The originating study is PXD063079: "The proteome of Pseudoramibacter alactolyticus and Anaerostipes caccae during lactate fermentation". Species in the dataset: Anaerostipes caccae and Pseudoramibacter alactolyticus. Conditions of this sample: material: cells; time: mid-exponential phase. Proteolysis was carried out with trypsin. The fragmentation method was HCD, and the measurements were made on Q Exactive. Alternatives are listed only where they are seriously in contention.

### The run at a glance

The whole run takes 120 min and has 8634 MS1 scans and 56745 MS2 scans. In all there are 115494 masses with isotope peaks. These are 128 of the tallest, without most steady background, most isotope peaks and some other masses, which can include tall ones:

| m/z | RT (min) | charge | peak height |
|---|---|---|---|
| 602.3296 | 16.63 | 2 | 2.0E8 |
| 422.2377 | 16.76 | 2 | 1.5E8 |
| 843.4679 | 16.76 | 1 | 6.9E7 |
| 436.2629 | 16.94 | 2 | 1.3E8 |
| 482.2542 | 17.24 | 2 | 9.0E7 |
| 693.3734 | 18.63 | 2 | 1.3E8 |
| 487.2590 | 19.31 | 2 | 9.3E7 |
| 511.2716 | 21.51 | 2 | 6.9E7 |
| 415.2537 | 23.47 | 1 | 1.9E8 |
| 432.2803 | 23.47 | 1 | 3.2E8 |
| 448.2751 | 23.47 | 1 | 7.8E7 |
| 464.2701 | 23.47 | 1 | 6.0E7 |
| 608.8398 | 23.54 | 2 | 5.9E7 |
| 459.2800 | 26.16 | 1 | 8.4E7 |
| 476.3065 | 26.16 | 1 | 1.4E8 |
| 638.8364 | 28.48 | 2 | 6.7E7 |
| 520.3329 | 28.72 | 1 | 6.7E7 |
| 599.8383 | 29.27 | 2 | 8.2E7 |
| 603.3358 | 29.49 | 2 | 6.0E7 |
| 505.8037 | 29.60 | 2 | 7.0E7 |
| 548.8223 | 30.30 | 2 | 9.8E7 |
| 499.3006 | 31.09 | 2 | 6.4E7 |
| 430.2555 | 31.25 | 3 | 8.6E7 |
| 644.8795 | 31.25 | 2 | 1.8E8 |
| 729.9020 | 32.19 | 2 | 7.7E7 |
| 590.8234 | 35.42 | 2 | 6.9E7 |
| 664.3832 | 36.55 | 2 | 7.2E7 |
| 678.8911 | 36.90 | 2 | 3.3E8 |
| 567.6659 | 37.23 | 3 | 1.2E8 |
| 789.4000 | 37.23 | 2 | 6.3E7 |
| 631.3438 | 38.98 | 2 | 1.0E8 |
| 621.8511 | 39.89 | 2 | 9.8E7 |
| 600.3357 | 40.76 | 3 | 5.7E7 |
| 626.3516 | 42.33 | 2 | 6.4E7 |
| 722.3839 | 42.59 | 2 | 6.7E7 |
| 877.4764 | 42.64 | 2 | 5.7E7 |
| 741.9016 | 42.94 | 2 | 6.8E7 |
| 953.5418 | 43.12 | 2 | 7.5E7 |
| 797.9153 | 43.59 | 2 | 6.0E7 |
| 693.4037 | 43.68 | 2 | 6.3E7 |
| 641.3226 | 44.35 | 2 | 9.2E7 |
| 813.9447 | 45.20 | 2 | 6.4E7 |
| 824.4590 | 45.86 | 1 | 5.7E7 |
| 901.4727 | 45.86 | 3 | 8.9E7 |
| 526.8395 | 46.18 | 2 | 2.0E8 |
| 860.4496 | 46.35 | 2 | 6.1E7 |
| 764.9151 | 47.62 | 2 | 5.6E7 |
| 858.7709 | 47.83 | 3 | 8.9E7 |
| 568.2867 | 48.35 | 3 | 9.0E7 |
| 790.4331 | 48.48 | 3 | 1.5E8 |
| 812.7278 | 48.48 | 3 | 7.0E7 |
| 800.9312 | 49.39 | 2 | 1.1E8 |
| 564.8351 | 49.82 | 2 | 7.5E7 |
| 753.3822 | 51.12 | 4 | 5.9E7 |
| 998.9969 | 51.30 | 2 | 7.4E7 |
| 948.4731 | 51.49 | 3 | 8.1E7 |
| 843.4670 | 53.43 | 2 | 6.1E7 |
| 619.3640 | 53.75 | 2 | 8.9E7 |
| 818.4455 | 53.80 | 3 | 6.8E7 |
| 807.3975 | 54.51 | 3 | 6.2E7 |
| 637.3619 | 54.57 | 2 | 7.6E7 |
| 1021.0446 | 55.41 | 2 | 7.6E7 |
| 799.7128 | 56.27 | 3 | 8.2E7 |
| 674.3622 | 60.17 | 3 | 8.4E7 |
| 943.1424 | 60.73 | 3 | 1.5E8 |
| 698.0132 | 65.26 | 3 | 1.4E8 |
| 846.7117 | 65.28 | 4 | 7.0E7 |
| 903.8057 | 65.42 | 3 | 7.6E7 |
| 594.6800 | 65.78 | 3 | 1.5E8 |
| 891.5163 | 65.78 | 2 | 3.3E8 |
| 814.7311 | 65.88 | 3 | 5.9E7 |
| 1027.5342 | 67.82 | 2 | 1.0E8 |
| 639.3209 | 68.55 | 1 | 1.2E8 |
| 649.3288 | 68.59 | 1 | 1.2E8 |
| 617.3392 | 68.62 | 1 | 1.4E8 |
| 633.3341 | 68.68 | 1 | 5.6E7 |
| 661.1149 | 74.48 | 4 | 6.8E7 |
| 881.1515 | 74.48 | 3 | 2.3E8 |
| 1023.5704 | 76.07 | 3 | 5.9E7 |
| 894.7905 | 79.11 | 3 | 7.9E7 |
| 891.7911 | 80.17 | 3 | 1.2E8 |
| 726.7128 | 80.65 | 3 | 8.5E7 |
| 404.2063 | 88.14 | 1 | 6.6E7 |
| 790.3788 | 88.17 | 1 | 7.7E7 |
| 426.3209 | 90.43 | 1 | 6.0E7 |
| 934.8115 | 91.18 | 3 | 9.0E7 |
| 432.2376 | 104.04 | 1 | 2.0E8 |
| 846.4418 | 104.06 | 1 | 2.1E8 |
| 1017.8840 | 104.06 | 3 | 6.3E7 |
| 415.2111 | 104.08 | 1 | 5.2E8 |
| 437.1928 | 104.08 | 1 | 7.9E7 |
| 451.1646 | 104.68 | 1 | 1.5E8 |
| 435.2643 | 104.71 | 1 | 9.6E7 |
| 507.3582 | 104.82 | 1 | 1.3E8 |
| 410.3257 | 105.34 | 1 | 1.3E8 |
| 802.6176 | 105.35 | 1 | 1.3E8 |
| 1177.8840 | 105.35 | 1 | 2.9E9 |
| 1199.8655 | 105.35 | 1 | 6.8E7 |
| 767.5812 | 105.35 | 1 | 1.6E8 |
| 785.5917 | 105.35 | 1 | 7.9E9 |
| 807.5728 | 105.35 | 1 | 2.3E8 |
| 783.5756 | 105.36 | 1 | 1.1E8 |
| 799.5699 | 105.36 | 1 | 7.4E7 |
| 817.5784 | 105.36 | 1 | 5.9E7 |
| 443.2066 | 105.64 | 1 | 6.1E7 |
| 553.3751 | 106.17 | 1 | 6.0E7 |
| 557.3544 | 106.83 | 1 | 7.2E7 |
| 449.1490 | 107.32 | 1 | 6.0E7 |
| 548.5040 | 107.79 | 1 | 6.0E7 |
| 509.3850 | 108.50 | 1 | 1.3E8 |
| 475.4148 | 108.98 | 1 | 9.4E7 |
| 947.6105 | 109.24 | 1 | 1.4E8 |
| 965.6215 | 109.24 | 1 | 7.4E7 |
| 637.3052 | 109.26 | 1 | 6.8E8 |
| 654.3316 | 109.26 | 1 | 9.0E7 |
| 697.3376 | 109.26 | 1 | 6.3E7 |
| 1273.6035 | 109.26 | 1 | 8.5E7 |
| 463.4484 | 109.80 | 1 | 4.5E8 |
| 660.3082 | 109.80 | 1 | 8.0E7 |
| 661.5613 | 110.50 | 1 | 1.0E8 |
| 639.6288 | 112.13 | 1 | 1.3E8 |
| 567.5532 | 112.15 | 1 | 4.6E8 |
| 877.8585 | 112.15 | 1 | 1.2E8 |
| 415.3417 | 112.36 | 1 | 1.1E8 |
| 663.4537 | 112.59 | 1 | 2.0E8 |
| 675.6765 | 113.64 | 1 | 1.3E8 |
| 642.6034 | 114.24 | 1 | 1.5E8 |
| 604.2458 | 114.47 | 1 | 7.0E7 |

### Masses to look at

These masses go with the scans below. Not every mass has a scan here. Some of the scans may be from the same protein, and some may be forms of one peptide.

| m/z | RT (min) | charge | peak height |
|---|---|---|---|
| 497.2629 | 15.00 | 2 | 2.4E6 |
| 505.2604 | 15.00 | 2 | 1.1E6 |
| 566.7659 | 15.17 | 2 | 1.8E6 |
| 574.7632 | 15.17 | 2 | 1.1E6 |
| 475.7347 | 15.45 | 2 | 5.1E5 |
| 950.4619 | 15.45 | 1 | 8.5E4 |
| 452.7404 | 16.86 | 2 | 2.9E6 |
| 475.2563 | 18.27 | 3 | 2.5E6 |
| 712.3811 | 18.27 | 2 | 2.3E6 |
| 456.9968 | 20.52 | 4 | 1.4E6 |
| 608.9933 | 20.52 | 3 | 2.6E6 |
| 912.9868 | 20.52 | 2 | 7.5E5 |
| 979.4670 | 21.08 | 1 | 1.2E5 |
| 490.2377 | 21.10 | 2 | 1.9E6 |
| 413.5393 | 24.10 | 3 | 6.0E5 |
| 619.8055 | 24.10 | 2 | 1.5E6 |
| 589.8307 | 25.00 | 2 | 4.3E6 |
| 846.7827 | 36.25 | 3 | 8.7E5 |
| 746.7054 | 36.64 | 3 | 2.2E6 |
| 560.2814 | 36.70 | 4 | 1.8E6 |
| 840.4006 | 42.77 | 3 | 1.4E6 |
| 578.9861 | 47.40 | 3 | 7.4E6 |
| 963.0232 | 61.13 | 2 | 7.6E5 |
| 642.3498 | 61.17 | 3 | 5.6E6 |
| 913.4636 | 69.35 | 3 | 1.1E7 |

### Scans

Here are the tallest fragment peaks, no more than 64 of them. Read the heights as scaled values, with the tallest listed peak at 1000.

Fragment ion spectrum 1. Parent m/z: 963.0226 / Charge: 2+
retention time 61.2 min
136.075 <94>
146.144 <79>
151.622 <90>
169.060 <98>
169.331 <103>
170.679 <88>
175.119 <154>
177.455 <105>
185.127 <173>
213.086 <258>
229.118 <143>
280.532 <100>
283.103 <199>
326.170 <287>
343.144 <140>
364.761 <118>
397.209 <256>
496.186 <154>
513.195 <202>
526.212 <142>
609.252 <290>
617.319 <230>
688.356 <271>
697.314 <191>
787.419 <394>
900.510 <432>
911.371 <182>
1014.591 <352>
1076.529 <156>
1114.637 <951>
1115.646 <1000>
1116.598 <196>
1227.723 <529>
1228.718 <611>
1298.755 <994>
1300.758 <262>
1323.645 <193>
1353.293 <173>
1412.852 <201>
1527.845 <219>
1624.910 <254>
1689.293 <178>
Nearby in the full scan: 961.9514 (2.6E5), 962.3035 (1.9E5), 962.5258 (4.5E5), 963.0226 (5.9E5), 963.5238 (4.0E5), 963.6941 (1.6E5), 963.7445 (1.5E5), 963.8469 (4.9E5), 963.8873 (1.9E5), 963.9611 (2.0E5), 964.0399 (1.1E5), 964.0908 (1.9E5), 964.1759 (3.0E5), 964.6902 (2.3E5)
Peptide candidates:
1. EGNPDIAITLLVATGFHR as its M+1 isotope	almost certain, 99%
Explained peaks:
- 1115.65: y10 isotope
- 1298.76: y12
- 1114.64: y10
- 1228.72: y11 isotope
- 1227.72: y11
- 900.51: y8
- 787.42: y7
- 609.25: b6-NH3
- 326.17: int(PDI)
- 688.36: y6
- 213.09: int(PD)
- 397.21: int(PDIA)
- 617.32: y5
- 513.20: b5
- 283.10: b3-H2O
- 697.31: b7
- 185.13: int(IA)
- 175.12: y1
- 229.12: int(DI)
- 169.06: b2-H2O

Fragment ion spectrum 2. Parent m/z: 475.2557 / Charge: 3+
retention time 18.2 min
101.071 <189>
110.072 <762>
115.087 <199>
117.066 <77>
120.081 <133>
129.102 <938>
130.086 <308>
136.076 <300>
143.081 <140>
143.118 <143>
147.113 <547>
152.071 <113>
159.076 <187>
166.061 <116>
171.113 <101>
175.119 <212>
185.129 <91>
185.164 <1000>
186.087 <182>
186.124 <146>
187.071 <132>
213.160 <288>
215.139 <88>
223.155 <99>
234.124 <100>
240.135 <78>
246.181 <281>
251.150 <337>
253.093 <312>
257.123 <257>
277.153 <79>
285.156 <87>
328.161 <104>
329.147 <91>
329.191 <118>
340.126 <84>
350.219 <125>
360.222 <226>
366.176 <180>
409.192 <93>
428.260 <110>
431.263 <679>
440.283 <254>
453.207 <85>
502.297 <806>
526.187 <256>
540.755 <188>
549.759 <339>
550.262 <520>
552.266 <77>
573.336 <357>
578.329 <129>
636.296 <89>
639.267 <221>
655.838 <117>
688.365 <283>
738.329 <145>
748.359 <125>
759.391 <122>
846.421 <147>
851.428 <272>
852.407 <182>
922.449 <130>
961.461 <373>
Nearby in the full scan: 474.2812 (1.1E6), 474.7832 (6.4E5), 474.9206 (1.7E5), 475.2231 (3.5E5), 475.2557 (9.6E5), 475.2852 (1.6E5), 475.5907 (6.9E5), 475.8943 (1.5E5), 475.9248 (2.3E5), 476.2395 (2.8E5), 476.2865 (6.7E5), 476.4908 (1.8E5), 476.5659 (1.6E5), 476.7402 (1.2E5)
Peptide candidates:
1. IVIHDSADAAANVK	almost certain, 99%
Explained peaks:
- 185.16: a2
- 129.10: y1-H2O
- 502.30: y5
- 110.07: imm H
- 431.26: y4
- 147.11: y1
- 961.46: y10
- 573.34: y6
- 549.76: y11++
- 251.15: int(IH)
- 253.09: int(HD)
- 130.09: y1-NH3
- 213.16: b2
- 688.37: y7
- 246.18: y2
- 851.43: b8
- 257.12: int(AAN)
- 360.22: y3
- 115.09: int(AA-CO)
- 540.76: y11-H2O++
- 159.08: int(SA)
- 186.09: int(AN)
- 366.18: int(IHD)
- 846.42: y9
- 143.08: int(AA)
- 187.07: int(AD)
- 922.45: b9
- 578.33: b5
- 350.22: int(VIH)
- 759.39: y8
- 655.84: y13++
- 328.16: int(AAAN)
- 223.16: int(IH-CO)
- 329.15: int(ADAA)
- 285.16: int(ANV)
- 453.21: int(IHDS)
- 340.13: int(HDS)

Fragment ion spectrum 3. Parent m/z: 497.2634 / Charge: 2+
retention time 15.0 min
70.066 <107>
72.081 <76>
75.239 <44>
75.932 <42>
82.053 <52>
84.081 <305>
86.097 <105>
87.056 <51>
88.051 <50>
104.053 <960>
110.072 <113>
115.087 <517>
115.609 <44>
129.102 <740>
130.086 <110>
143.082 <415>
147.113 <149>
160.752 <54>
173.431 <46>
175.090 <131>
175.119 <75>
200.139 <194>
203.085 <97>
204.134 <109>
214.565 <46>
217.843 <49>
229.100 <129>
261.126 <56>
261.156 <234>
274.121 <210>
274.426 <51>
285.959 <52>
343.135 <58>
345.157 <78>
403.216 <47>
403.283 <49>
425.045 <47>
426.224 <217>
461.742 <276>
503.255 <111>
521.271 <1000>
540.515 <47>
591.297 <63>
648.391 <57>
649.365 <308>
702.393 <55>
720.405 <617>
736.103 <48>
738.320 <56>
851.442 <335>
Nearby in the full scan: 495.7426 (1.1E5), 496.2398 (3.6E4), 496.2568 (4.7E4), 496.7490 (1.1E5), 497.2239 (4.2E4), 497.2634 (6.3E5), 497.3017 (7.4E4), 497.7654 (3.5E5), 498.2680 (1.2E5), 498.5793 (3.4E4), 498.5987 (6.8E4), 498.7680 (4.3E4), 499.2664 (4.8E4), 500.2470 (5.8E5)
Peptide candidates:
1. AAMAKPYGGK	almost certain, 99%
Explained peaks:
- 521.27: y5
- 104.05: imm M
- 129.10: y1-H2O
- 720.41: y7
- 115.09: a2
- 143.08: b2
- 851.44: y8
- 649.37: y6
- 84.08: imm K-NH3
- 461.74: y9++
- 261.16: y3
- 426.22: y8++
- 274.12: b3
- 200.14: int(AK)
- 147.11: y1
- 175.09: int(AM-CO)
- 130.09: y1-NH3
- 204.13: y2
- 70.07: imm P
- 203.09: int(AM)
- 345.16: b4

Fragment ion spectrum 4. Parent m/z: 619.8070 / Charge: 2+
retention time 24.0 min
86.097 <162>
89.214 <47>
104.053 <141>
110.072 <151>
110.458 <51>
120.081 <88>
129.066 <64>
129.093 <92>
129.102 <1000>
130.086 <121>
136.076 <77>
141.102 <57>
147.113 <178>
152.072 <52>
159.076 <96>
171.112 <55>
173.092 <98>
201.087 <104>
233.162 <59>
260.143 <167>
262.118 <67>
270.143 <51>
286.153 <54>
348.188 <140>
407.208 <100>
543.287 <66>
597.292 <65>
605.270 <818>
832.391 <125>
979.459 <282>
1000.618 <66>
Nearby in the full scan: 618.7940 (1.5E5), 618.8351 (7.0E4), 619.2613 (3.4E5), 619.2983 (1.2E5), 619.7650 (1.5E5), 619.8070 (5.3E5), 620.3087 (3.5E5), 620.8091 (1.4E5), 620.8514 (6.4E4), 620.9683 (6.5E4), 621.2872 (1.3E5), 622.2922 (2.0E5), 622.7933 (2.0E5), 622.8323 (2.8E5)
Peptide candidates:
1. MKFNIPC[Carbamidomethyl]GSGK	almost certain, 99%
Explained peaks:
- 129.10: y1-H2O
- 605.27: y6
- 979.46: y9
- 147.11: y1
- 260.14: b2
- 86.10: imm L/I
- 104.05: imm M
- 348.19: y4
- 832.39: y8
- 130.09: y1-NH3
- 407.21: b3
- 120.08: imm F
- 262.12: int(FN)

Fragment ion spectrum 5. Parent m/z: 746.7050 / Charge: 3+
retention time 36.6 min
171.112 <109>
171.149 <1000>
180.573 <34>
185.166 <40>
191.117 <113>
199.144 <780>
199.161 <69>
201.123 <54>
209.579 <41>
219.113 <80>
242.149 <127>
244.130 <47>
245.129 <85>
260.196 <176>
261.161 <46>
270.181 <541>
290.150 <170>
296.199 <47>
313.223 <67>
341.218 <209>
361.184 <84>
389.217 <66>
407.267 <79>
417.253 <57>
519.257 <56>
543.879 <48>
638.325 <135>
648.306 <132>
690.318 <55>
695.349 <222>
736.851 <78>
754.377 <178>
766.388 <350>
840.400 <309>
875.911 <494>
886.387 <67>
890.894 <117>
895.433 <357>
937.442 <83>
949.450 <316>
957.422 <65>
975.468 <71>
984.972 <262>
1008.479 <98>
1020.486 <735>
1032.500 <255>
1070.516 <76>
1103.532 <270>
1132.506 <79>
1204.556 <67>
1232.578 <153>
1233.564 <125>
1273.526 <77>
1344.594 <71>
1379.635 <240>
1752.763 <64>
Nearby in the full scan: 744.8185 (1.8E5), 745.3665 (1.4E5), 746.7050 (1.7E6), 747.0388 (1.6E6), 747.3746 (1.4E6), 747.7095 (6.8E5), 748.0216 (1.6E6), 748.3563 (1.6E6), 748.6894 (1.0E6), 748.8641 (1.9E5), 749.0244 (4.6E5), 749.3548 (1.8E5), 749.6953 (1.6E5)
Peptide candidates:
1. VVAAFAGDKFEAHEAGC[Carbamidomethyl]AFLK	almost certain, 99%
Explained peaks:
- 171.15: a2
- 199.14: b2
- 1020.49: y19++
- 270.18: b3
- 875.91: y16++
- 895.43: y8
- 766.39: y7
- 949.45: y17++
- 840.40: y15++
- 1103.53: y10
- 984.97: y18++
- 1032.50: y9
- 1379.64: y12
- 695.35: y6
- 341.22: b4
- 754.38: y13++
- 260.20: y2
- 290.15: int(AAF)
- 1232.58: y11
- 638.33: y5
- 242.15: int(VAA)
- 191.12: int(AF-CO)
- 171.11: int(VA)
- 361.18: int(AAFA)
- 219.11: int(AF)
- 407.27: y3
- 736.85: b14++
- 313.22: a4
- 389.22: int(VAAF)
- 690.32: y12++
- 244.13: int(DK)
- 261.16: int(FL)

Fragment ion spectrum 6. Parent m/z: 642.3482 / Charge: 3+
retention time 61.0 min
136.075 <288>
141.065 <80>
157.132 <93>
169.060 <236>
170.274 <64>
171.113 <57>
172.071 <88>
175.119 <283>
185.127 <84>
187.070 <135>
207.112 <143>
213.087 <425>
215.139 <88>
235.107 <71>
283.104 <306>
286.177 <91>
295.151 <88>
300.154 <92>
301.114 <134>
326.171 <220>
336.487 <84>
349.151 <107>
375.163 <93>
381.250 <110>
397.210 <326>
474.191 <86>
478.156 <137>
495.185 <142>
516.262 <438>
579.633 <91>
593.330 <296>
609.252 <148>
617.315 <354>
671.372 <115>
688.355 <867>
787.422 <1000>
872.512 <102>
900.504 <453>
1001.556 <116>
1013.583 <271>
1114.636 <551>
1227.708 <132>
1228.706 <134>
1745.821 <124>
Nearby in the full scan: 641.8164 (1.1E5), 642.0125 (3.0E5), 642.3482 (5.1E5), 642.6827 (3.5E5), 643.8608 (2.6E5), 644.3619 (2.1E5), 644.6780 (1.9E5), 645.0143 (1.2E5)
Peptide candidates:
1. EGNPDIAITLLVATGFHR as its M+1 isotope	almost certain, 99%
Explained peaks:
- 787.42: y7
- 688.36: y6
- 1114.64: y10
- 900.50: y8
- 516.26: y4
- 213.09: int(PD)
- 617.32: y5
- 397.21: int(PDIA)
- 283.10: b3-H2O
- 175.12: y1
- 1013.58: y9
- 169.06: b2-H2O
- 326.17: int(PDI)
- 609.25: b6-NH3
- 495.19: b5-H2O
- 187.07: b2
- 1228.71: y11 isotope
- 301.11: b3
- 1227.71: y11
- 157.13: int(IA-CO)
- 300.15: y5-H2O++
- 286.18: int(AIT)
- 295.15: y2-NH3
- 215.14: int(IT)
- 172.07: int(GN)
- 185.13: int(IA)
- 171.11: int(VA)

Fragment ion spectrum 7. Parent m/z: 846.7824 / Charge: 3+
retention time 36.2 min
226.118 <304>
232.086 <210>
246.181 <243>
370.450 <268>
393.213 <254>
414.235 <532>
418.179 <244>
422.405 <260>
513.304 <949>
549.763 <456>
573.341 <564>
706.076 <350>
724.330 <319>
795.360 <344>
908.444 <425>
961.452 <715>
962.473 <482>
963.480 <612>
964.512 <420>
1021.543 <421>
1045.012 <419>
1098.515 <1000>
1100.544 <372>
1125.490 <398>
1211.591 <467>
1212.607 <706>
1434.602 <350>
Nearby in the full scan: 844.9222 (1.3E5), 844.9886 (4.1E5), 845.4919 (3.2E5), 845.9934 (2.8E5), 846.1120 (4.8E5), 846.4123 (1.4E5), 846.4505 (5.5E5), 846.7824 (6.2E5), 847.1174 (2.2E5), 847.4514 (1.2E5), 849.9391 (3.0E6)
Peptide candidates:
1. LGDKVVDEEKIVIHDSADAAANVK as its M+2 isotope	highly likely, 90%
Explained peaks:
- 1098.52: y11
- 513.30: b5
- 961.45: y10
- 573.34: y6
- 414.24: b4
- 1211.59: y12
- 549.76: y11++
- 246.18: y2

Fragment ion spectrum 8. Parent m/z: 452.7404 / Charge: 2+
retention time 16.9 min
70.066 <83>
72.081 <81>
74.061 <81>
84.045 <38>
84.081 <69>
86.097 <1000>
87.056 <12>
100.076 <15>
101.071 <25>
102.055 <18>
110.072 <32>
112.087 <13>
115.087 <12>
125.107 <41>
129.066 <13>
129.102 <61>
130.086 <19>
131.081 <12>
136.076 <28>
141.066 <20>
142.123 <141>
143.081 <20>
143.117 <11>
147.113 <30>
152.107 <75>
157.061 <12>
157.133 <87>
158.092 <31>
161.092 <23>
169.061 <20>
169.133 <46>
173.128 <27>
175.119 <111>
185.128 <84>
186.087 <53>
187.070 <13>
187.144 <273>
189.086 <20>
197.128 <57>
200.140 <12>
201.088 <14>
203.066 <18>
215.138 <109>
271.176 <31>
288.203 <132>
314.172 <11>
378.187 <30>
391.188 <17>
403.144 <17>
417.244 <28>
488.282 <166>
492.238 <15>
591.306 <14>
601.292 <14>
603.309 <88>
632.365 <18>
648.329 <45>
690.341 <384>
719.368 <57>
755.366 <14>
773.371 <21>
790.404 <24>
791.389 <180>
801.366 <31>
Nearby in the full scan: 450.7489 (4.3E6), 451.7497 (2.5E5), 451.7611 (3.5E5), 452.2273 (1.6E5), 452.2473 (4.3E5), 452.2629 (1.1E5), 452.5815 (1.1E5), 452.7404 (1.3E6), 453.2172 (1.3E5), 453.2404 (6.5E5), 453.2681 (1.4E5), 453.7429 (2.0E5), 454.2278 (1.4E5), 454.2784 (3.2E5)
Peptide candidates:
1. LTSDAELR	almost certain, 99%
Explained peaks:
- 86.10: imm L/I
- 690.34: y6
- 187.14: a2
- 791.39: y7
- 488.28: y4
- 288.20: y2
- 175.12: y1
- 215.14: b2
- 603.31: y5
- 74.06: imm T
- 197.13: b2-H2O
- 84.05: imm E-H2O
- 158.09: y1-NH3
- 271.18: y2-NH3
- 417.24: y3
- 161.09: int(TS-CO)
- 773.37: y7-H2O
- 189.09: int(TS)
- 203.07: int(SD)
- 102.06: imm E
- 403.14: int(SDAE)
- 201.09: int(AE)
- 187.07: int(DA)
- 112.09: imm R-NH3
- 314.17: int(AEL)

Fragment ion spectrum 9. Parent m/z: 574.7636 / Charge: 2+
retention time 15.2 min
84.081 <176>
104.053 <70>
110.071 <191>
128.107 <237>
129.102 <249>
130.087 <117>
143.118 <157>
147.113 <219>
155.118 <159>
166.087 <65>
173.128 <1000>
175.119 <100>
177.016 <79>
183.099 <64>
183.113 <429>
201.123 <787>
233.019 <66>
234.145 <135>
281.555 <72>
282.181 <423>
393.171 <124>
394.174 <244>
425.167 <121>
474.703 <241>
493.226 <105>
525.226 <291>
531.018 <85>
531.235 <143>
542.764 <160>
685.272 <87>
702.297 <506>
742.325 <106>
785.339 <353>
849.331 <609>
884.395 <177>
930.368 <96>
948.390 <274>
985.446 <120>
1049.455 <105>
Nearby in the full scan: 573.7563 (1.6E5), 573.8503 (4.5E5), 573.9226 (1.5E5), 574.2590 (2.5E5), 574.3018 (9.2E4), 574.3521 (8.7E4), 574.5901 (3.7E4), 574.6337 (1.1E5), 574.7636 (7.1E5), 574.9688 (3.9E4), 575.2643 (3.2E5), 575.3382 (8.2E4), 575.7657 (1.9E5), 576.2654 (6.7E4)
Peptide candidates:
1. VTVM[Oxidation]GNHC[Carbamidomethyl]SK	almost certain, 99%
Explained peaks:
- 173.13: a2
- 201.12: b2
- 849.33: y7
- 702.30: y6
- 183.11: b2-H2O
- 282.18: b3-H2O
- 785.34: y7-CH4SO
- 525.23: y9++
- 948.39: y8
- 129.10: y1-H2O
- 394.17: y3
- 474.70: y8++
- 147.11: y1
- 110.07: imm H
- 884.40: y8-CH4SO
- 84.08: imm K-NH3
- 542.76: parent-CH4SO++
- 531.24: y4
- 234.15: y2
- 393.17: y7-CH4SO++
- 425.17: y7++
- 985.45: y9-CH4SO
- 130.09: y1-NH3
- 493.23: y9-CH4SO++
- 1049.46: y9
- 685.27: y6-NH3
- 104.05: imm M

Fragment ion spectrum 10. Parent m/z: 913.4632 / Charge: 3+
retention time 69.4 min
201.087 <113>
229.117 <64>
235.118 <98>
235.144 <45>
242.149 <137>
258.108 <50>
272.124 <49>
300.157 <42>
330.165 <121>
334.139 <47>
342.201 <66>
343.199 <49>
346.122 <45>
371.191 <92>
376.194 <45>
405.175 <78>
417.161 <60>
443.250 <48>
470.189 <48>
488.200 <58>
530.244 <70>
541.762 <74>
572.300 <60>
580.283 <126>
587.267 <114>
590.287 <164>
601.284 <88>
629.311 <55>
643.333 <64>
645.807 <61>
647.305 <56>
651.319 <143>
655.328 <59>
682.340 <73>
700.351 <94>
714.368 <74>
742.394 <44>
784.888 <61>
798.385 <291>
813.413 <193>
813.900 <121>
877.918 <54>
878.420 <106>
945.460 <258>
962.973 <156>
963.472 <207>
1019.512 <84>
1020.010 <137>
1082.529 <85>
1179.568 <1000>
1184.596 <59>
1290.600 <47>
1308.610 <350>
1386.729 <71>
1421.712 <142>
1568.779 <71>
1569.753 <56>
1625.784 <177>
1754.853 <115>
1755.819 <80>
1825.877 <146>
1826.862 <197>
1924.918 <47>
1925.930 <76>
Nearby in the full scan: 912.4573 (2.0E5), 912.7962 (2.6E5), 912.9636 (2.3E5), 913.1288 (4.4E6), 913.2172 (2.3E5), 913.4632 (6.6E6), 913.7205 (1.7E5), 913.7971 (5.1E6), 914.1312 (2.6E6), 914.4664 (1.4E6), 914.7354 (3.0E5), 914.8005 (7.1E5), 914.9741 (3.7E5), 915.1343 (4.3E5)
Peptide candidates:
1. VAAETDLLVAEGFIEPHFFAGFSGGR as its M+1 isotope	almost certain, 99%
Explained peaks:
- 1179.57: y11
- 1308.61: y12
- 798.39: y8
- 945.46: y9
- 963.47: y18++ isotope
- 1625.78: y15
- 590.29: y11++
- 962.97: y18++
- 1825.88: y17
- 651.32: y7
- 1421.71: y13
- 1020.01: y19++ isotope
- 242.15: b3
- 580.28: y6
- 330.17: int(TDL)
- 1754.85: y16
- 587.27: b6
- 201.09: int(AE)
- 878.42: y16++ isotope
- 235.12: int(PH)
- 700.35: b7
- 371.19: b4
- 1082.53: y10
- 1019.51: y19++
- 405.18: int(AEGF)
- 1925.93: y18 isotope
- 541.76: y10++
- 682.34: b7-H2O
- 1568.78: y14
- 342.20: int(DLL)
- 229.12: int(DL)
- 784.89: y14++
- 645.81: y12-H2O++
- 417.16: int(AETD)
- 877.92: y16++
- 258.11: int(AEG)
- 343.20: a4
- 272.12: int(AAE)
- 443.25: int(TDLL)
- 1924.92: y18
- 1290.60: y12-H2O
- 334.14: int(EGF)
- 376.19: y4
- 346.12: int(ETD)
- 300.16: int(VAE)

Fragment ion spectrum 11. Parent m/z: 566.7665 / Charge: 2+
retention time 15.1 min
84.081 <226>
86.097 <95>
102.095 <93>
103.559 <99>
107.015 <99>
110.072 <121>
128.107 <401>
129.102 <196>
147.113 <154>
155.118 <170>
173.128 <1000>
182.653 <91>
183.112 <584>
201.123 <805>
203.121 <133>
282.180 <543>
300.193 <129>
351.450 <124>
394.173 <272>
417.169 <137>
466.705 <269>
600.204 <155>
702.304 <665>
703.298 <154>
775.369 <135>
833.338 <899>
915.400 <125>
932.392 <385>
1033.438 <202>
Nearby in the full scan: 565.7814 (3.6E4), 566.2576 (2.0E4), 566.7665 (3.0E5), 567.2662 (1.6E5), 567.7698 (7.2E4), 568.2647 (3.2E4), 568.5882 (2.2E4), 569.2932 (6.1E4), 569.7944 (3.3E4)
Relative to scan 9, the neutral mass is about 15.99 Da lighter. The peaks in common include that scan's b2, y1, y3 and y6. Shifted by that mass, divided by the ion's charge: scan 9's y7 to 833.34, y7++ to 417.17, y8 to 932.39, y8++ to 466.71, y9 to 1033.44.
Peptide candidates:
1. VTVMGNHC[Carbamidomethyl]SK	almost certain, 99%
Explained peaks:
- 173.13: a2
- 833.34: y7
- 201.12: b2
- 702.30: y6
- 183.11: b2-H2O
- 282.18: b3-H2O
- 932.39: y8
- 394.17: y3
- 466.71: y8++
- 84.08: imm K-NH3
- 1033.44: y9
- 129.10: y1-H2O
- 147.11: y1
- 417.17: y7++
- 300.19: b3
- 110.07: imm H

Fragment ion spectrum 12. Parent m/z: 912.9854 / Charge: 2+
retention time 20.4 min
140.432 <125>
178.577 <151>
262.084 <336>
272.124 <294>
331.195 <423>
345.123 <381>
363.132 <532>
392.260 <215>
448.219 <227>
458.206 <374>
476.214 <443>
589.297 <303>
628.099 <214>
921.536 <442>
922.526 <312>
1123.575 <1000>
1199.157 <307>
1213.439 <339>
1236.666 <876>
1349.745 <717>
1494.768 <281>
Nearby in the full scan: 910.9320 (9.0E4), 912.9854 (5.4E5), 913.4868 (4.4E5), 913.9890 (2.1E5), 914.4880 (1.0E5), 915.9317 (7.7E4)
Peptide candidates:
1. TC[Carbamidomethyl]TIIISDHTRPVPSK	highly likely, 90%
Explained peaks:
- 1123.58: y10
- 1236.67: y11
- 1349.75: y12
- 363.13: b3
- 476.21: b4
- 331.20: y3
- 345.12: b3-H2O
- 458.21: b4-H2O
- 262.08: b2
- 589.30: b5
- 1494.77: b13
- 448.22: a4

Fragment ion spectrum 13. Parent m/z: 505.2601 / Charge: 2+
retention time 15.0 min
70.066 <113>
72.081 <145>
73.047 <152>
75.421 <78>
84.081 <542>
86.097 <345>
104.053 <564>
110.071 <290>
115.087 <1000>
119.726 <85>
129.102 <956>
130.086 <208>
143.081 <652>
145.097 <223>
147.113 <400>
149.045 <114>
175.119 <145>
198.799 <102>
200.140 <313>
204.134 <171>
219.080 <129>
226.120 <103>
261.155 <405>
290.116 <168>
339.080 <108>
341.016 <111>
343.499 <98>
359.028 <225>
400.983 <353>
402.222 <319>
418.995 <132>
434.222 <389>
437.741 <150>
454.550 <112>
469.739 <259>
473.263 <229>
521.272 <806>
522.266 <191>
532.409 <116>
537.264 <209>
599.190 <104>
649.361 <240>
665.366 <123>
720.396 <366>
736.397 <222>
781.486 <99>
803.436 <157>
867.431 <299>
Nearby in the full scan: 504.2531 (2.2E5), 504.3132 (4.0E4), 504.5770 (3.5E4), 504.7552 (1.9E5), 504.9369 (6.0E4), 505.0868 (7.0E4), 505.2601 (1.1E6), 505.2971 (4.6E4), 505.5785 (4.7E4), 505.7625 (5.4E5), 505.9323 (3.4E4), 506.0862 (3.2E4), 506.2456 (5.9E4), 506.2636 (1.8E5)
Relative to scan 3, the neutral mass is about 15.99 Da heavier. The peaks in common include scan 3's b2, y1, y2, y3, y5, y6 and y7. Moved by the same mass, divided by the ion's charge: that scan's b3 to 290.12, y8 to 867.43, y8++ to 434.22, y9++ to 469.74.
Peptide candidates:
1. AAM[Oxidation]AKPYGGK	almost certain, 99%
Explained peaks:
- 115.09: a2
- 129.10: y1-H2O
- 521.27: y5
- 143.08: b2
- 104.05: imm M
- 84.08: imm K-NH3
- 261.16: y3
- 147.11: y1
- 434.22: y8++
- 720.40: y7
- 402.22: y8-CH4SO++
- 200.14: int(AK)
- 867.43: y8
- 469.74: y9++
- 649.36: y6
- 473.26: parent-CH4SO++
- 130.09: y1-NH3
- 204.13: y2
- 290.12: b3
- 803.44: y8-CH4SO
- 437.74: y9-CH4SO++
- 219.08: int(AM[Oxidation])
- 70.07: imm P
- 226.12: b3-CH4SO

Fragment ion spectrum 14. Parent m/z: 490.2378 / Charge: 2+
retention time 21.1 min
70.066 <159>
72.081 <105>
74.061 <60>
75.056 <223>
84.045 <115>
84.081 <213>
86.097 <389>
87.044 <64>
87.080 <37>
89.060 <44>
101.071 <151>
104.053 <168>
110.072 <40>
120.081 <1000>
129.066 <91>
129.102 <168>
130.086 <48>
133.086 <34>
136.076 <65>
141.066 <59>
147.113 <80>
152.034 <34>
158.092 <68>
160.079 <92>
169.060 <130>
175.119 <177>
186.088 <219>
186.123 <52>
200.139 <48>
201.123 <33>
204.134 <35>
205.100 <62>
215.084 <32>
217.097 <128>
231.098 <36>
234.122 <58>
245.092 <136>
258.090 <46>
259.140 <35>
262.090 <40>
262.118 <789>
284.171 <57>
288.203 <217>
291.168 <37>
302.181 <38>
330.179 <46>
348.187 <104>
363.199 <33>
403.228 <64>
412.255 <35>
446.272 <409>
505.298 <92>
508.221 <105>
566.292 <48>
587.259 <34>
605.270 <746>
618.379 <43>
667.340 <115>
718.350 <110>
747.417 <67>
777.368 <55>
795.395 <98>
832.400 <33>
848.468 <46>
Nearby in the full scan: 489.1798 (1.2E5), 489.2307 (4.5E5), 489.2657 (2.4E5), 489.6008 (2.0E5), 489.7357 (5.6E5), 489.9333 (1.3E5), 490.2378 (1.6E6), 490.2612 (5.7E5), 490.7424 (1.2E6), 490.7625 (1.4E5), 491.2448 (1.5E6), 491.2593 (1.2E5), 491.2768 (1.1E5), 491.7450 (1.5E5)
Compared with scan 4, the neutral mass is about 259.14 Da lighter. Recurring here: scan 4's y1, y4, y6 and y8.
Peptide candidates:
1. FNIPC[Carbamidomethyl]GSGK	almost certain, 99%
Explained peaks:
- 120.08: imm F
- 262.12: b2
- 605.27: y6
- 86.10: imm L/I
- 84.08: imm K-NH3
- 129.10: y1-H2O
- 70.07: imm P
- 245.09: b2-NH3
- 718.35: y7
- 508.22: y5
- 348.19: y4
- 147.11: y1
- 234.12: a2
- 186.12: y2-H2O
- 130.09: y1-NH3
- 258.09: int(PC[Carbamidomethyl])
- 330.18: y4-H2O
- 291.17: y3
- 204.13: y2
- 587.26: y6-H2O
- 832.40: y8

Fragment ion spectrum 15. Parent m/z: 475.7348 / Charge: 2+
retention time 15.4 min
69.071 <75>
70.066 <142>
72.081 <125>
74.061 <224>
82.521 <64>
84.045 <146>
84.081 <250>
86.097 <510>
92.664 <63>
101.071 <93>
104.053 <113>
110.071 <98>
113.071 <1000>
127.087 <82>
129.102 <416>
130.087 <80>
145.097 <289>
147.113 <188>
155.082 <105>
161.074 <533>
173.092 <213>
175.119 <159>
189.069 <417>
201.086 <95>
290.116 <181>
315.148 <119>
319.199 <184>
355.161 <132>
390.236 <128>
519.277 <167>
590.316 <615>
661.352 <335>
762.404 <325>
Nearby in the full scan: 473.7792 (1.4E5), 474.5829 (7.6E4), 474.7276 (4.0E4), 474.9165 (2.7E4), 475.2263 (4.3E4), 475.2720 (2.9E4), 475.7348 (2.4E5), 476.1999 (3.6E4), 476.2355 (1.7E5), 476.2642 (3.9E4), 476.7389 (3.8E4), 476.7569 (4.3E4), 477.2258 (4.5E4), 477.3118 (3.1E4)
Peptide candidates:
1. GMTAAEATAK	almost certain, 99%
Explained peaks:
- 590.32: y6
- 161.07: a2
- 189.07: b2
- 129.10: y1-H2O
- 661.35: y7
- 762.40: y8
- 145.10: int(TA-CO)
- 84.08: imm K-NH3
- 74.06: imm T
- 173.09: int(TA)
- 147.11: y1
- 319.20: y3
- 290.12: b3
- 519.28: y5
- 84.05: imm E-H2O
- 390.24: y4
- 104.05: imm M
- 155.08: int(TA-H2O)
- 201.09: int(AE)
- 130.09: y1-NH3

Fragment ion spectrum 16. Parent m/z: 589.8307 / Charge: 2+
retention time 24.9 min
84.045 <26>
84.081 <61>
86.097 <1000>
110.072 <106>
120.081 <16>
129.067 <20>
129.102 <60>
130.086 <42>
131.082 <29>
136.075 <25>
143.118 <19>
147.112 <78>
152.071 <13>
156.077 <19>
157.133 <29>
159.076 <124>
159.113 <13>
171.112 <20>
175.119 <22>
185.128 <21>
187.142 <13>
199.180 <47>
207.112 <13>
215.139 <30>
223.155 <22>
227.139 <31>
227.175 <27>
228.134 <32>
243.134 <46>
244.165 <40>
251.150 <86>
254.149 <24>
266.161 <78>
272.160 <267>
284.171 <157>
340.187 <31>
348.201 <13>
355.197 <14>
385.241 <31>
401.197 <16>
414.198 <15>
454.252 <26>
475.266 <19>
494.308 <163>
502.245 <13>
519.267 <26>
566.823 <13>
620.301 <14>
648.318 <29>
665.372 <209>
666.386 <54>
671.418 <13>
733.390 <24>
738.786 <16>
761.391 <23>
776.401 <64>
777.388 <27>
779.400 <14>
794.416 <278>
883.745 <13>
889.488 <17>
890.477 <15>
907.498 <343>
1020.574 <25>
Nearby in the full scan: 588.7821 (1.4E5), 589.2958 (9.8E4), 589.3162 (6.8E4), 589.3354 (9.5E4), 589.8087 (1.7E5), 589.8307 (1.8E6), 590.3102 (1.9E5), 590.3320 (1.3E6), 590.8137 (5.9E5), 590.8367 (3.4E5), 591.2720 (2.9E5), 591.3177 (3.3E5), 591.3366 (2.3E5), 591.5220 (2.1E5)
Peptide candidates:
1. TGILEGNPLHK	almost certain, 99%
Explained peaks:
- 86.10: imm L/I
- 907.50: y8
- 794.42: y7
- 272.16: b3
- 665.37: y6
- 494.31: y4
- 284.17: y2
- 159.08: b2
- 110.07: imm H
- 251.15: int(LH)
- 266.16: y2-H2O
- 147.11: y1
- 776.40: y7-H2O
- 84.08: imm K-NH3
- 129.10: y1-H2O
- 199.18: int(IL-CO)
- 243.13: int(LE)
- 130.09: y1-NH3
- 244.17: a3
- 385.24: b4
- 215.14: int(LE-CO)
- 131.08: a2
- 777.39: y7-NH3
- 227.18: int(IL)
- 454.25: y8++
- 84.05: imm E-H2O
- 1020.57: y9
- 254.15: b3-H2O
- 223.16: int(LH-CO)
- 171.11: int(GI)
- 143.12: int(GI-CO)
- 889.49: y8-H2O
- 890.48: y8-NH3
- 414.20: int(LEGN)
- 348.20: int(PLH)

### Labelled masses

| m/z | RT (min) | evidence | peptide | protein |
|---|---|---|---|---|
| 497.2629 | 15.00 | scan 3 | AAMAKPYGGK | Uncharacterized protein (E6MHQ0) |
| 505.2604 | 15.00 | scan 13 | AAM[Oxidation]AKPYGGK | Uncharacterized protein (E6MHQ0) |
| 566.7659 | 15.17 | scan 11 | VTVMGNHC[Carbamidomethyl]SK | Uncharacterized protein (E6MHQ0) |
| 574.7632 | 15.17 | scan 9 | VTVM[Oxidation]GNHC[Carbamidomethyl]SK | Uncharacterized protein (E6MHQ0) |
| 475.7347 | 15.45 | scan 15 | GMTAAEATAK | Uncharacterized protein (E6MHQ0) |
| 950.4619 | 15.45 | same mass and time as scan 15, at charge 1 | GMTAAEATAK | Uncharacterized protein (E6MHQ0) |
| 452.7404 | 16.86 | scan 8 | LTSDAELR | Uncharacterized protein (E6MHQ0) |
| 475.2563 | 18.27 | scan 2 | IVIHDSADAAANVK | Uncharacterized protein (E6MHQ0) |
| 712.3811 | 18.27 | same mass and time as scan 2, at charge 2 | IVIHDSADAAANVK | Uncharacterized protein (E6MHQ0) |
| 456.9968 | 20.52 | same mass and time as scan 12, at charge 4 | TC[Carbamidomethyl]TIIISDHTRPVPSK | Uncharacterized protein (E6MHQ0) |
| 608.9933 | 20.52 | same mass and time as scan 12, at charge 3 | TC[Carbamidomethyl]TIIISDHTRPVPSK | Uncharacterized protein (E6MHQ0) |
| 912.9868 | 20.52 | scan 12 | TC[Carbamidomethyl]TIIISDHTRPVPSK | Uncharacterized protein (E6MHQ0) |
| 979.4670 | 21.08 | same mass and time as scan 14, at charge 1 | FNIPC[Carbamidomethyl]GSGK | Uncharacterized protein (E6MHQ0) |
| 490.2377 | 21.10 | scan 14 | FNIPC[Carbamidomethyl]GSGK | Uncharacterized protein (E6MHQ0) |
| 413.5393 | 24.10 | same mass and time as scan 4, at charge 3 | MKFNIPC[Carbamidomethyl]GSGK | Uncharacterized protein (E6MHQ0) |
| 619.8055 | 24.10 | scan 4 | MKFNIPC[Carbamidomethyl]GSGK | Uncharacterized protein (E6MHQ0) |
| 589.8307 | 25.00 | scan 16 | TGILEGNPLHK | Uncharacterized protein (E6MHQ0) |
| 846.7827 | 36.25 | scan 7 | LGDKVVDEEKIVIHDSADAAANVK as its M+2 isotope | Uncharacterized protein (E6MHQ0) |
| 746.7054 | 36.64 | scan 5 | VVAAFAGDKFEAHEAGC[Carbamidomethyl]AFLK | Uncharacterized protein (E6MHQ0) |
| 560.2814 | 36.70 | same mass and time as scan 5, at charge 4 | VVAAFAGDKFEAHEAGC[Carbamidomethyl]AFLK | Uncharacterized protein (E6MHQ0) |
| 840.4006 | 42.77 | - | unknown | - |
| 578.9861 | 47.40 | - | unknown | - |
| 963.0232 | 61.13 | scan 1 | EGNPDIAITLLVATGFHR as its M+1 isotope | Uncharacterized protein (E6MHQ0) |
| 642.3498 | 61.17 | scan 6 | EGNPDIAITLLVATGFHR as its M+1 isotope | Uncharacterized protein (E6MHQ0) |
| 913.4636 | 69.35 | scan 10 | VAAETDLLVAEGFIEPHFFAGFSGGR as its M+1 isotope | Uncharacterized protein (E6MHQ0) |

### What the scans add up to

- Scans 1, 2, 3, 4, 5, 6, 7, 8, 9, 10, 11, 12, 13, 14, 15 and 16: 13 peptides of Uncharacterized protein (HMP0721_1535, E6MHQ0). These scans cover residues 1-11, 44-53, 64-79, 91-116, 119-142, 157-182, 193-202, 211-221, 246-266 and 298-307 of its 426 residues.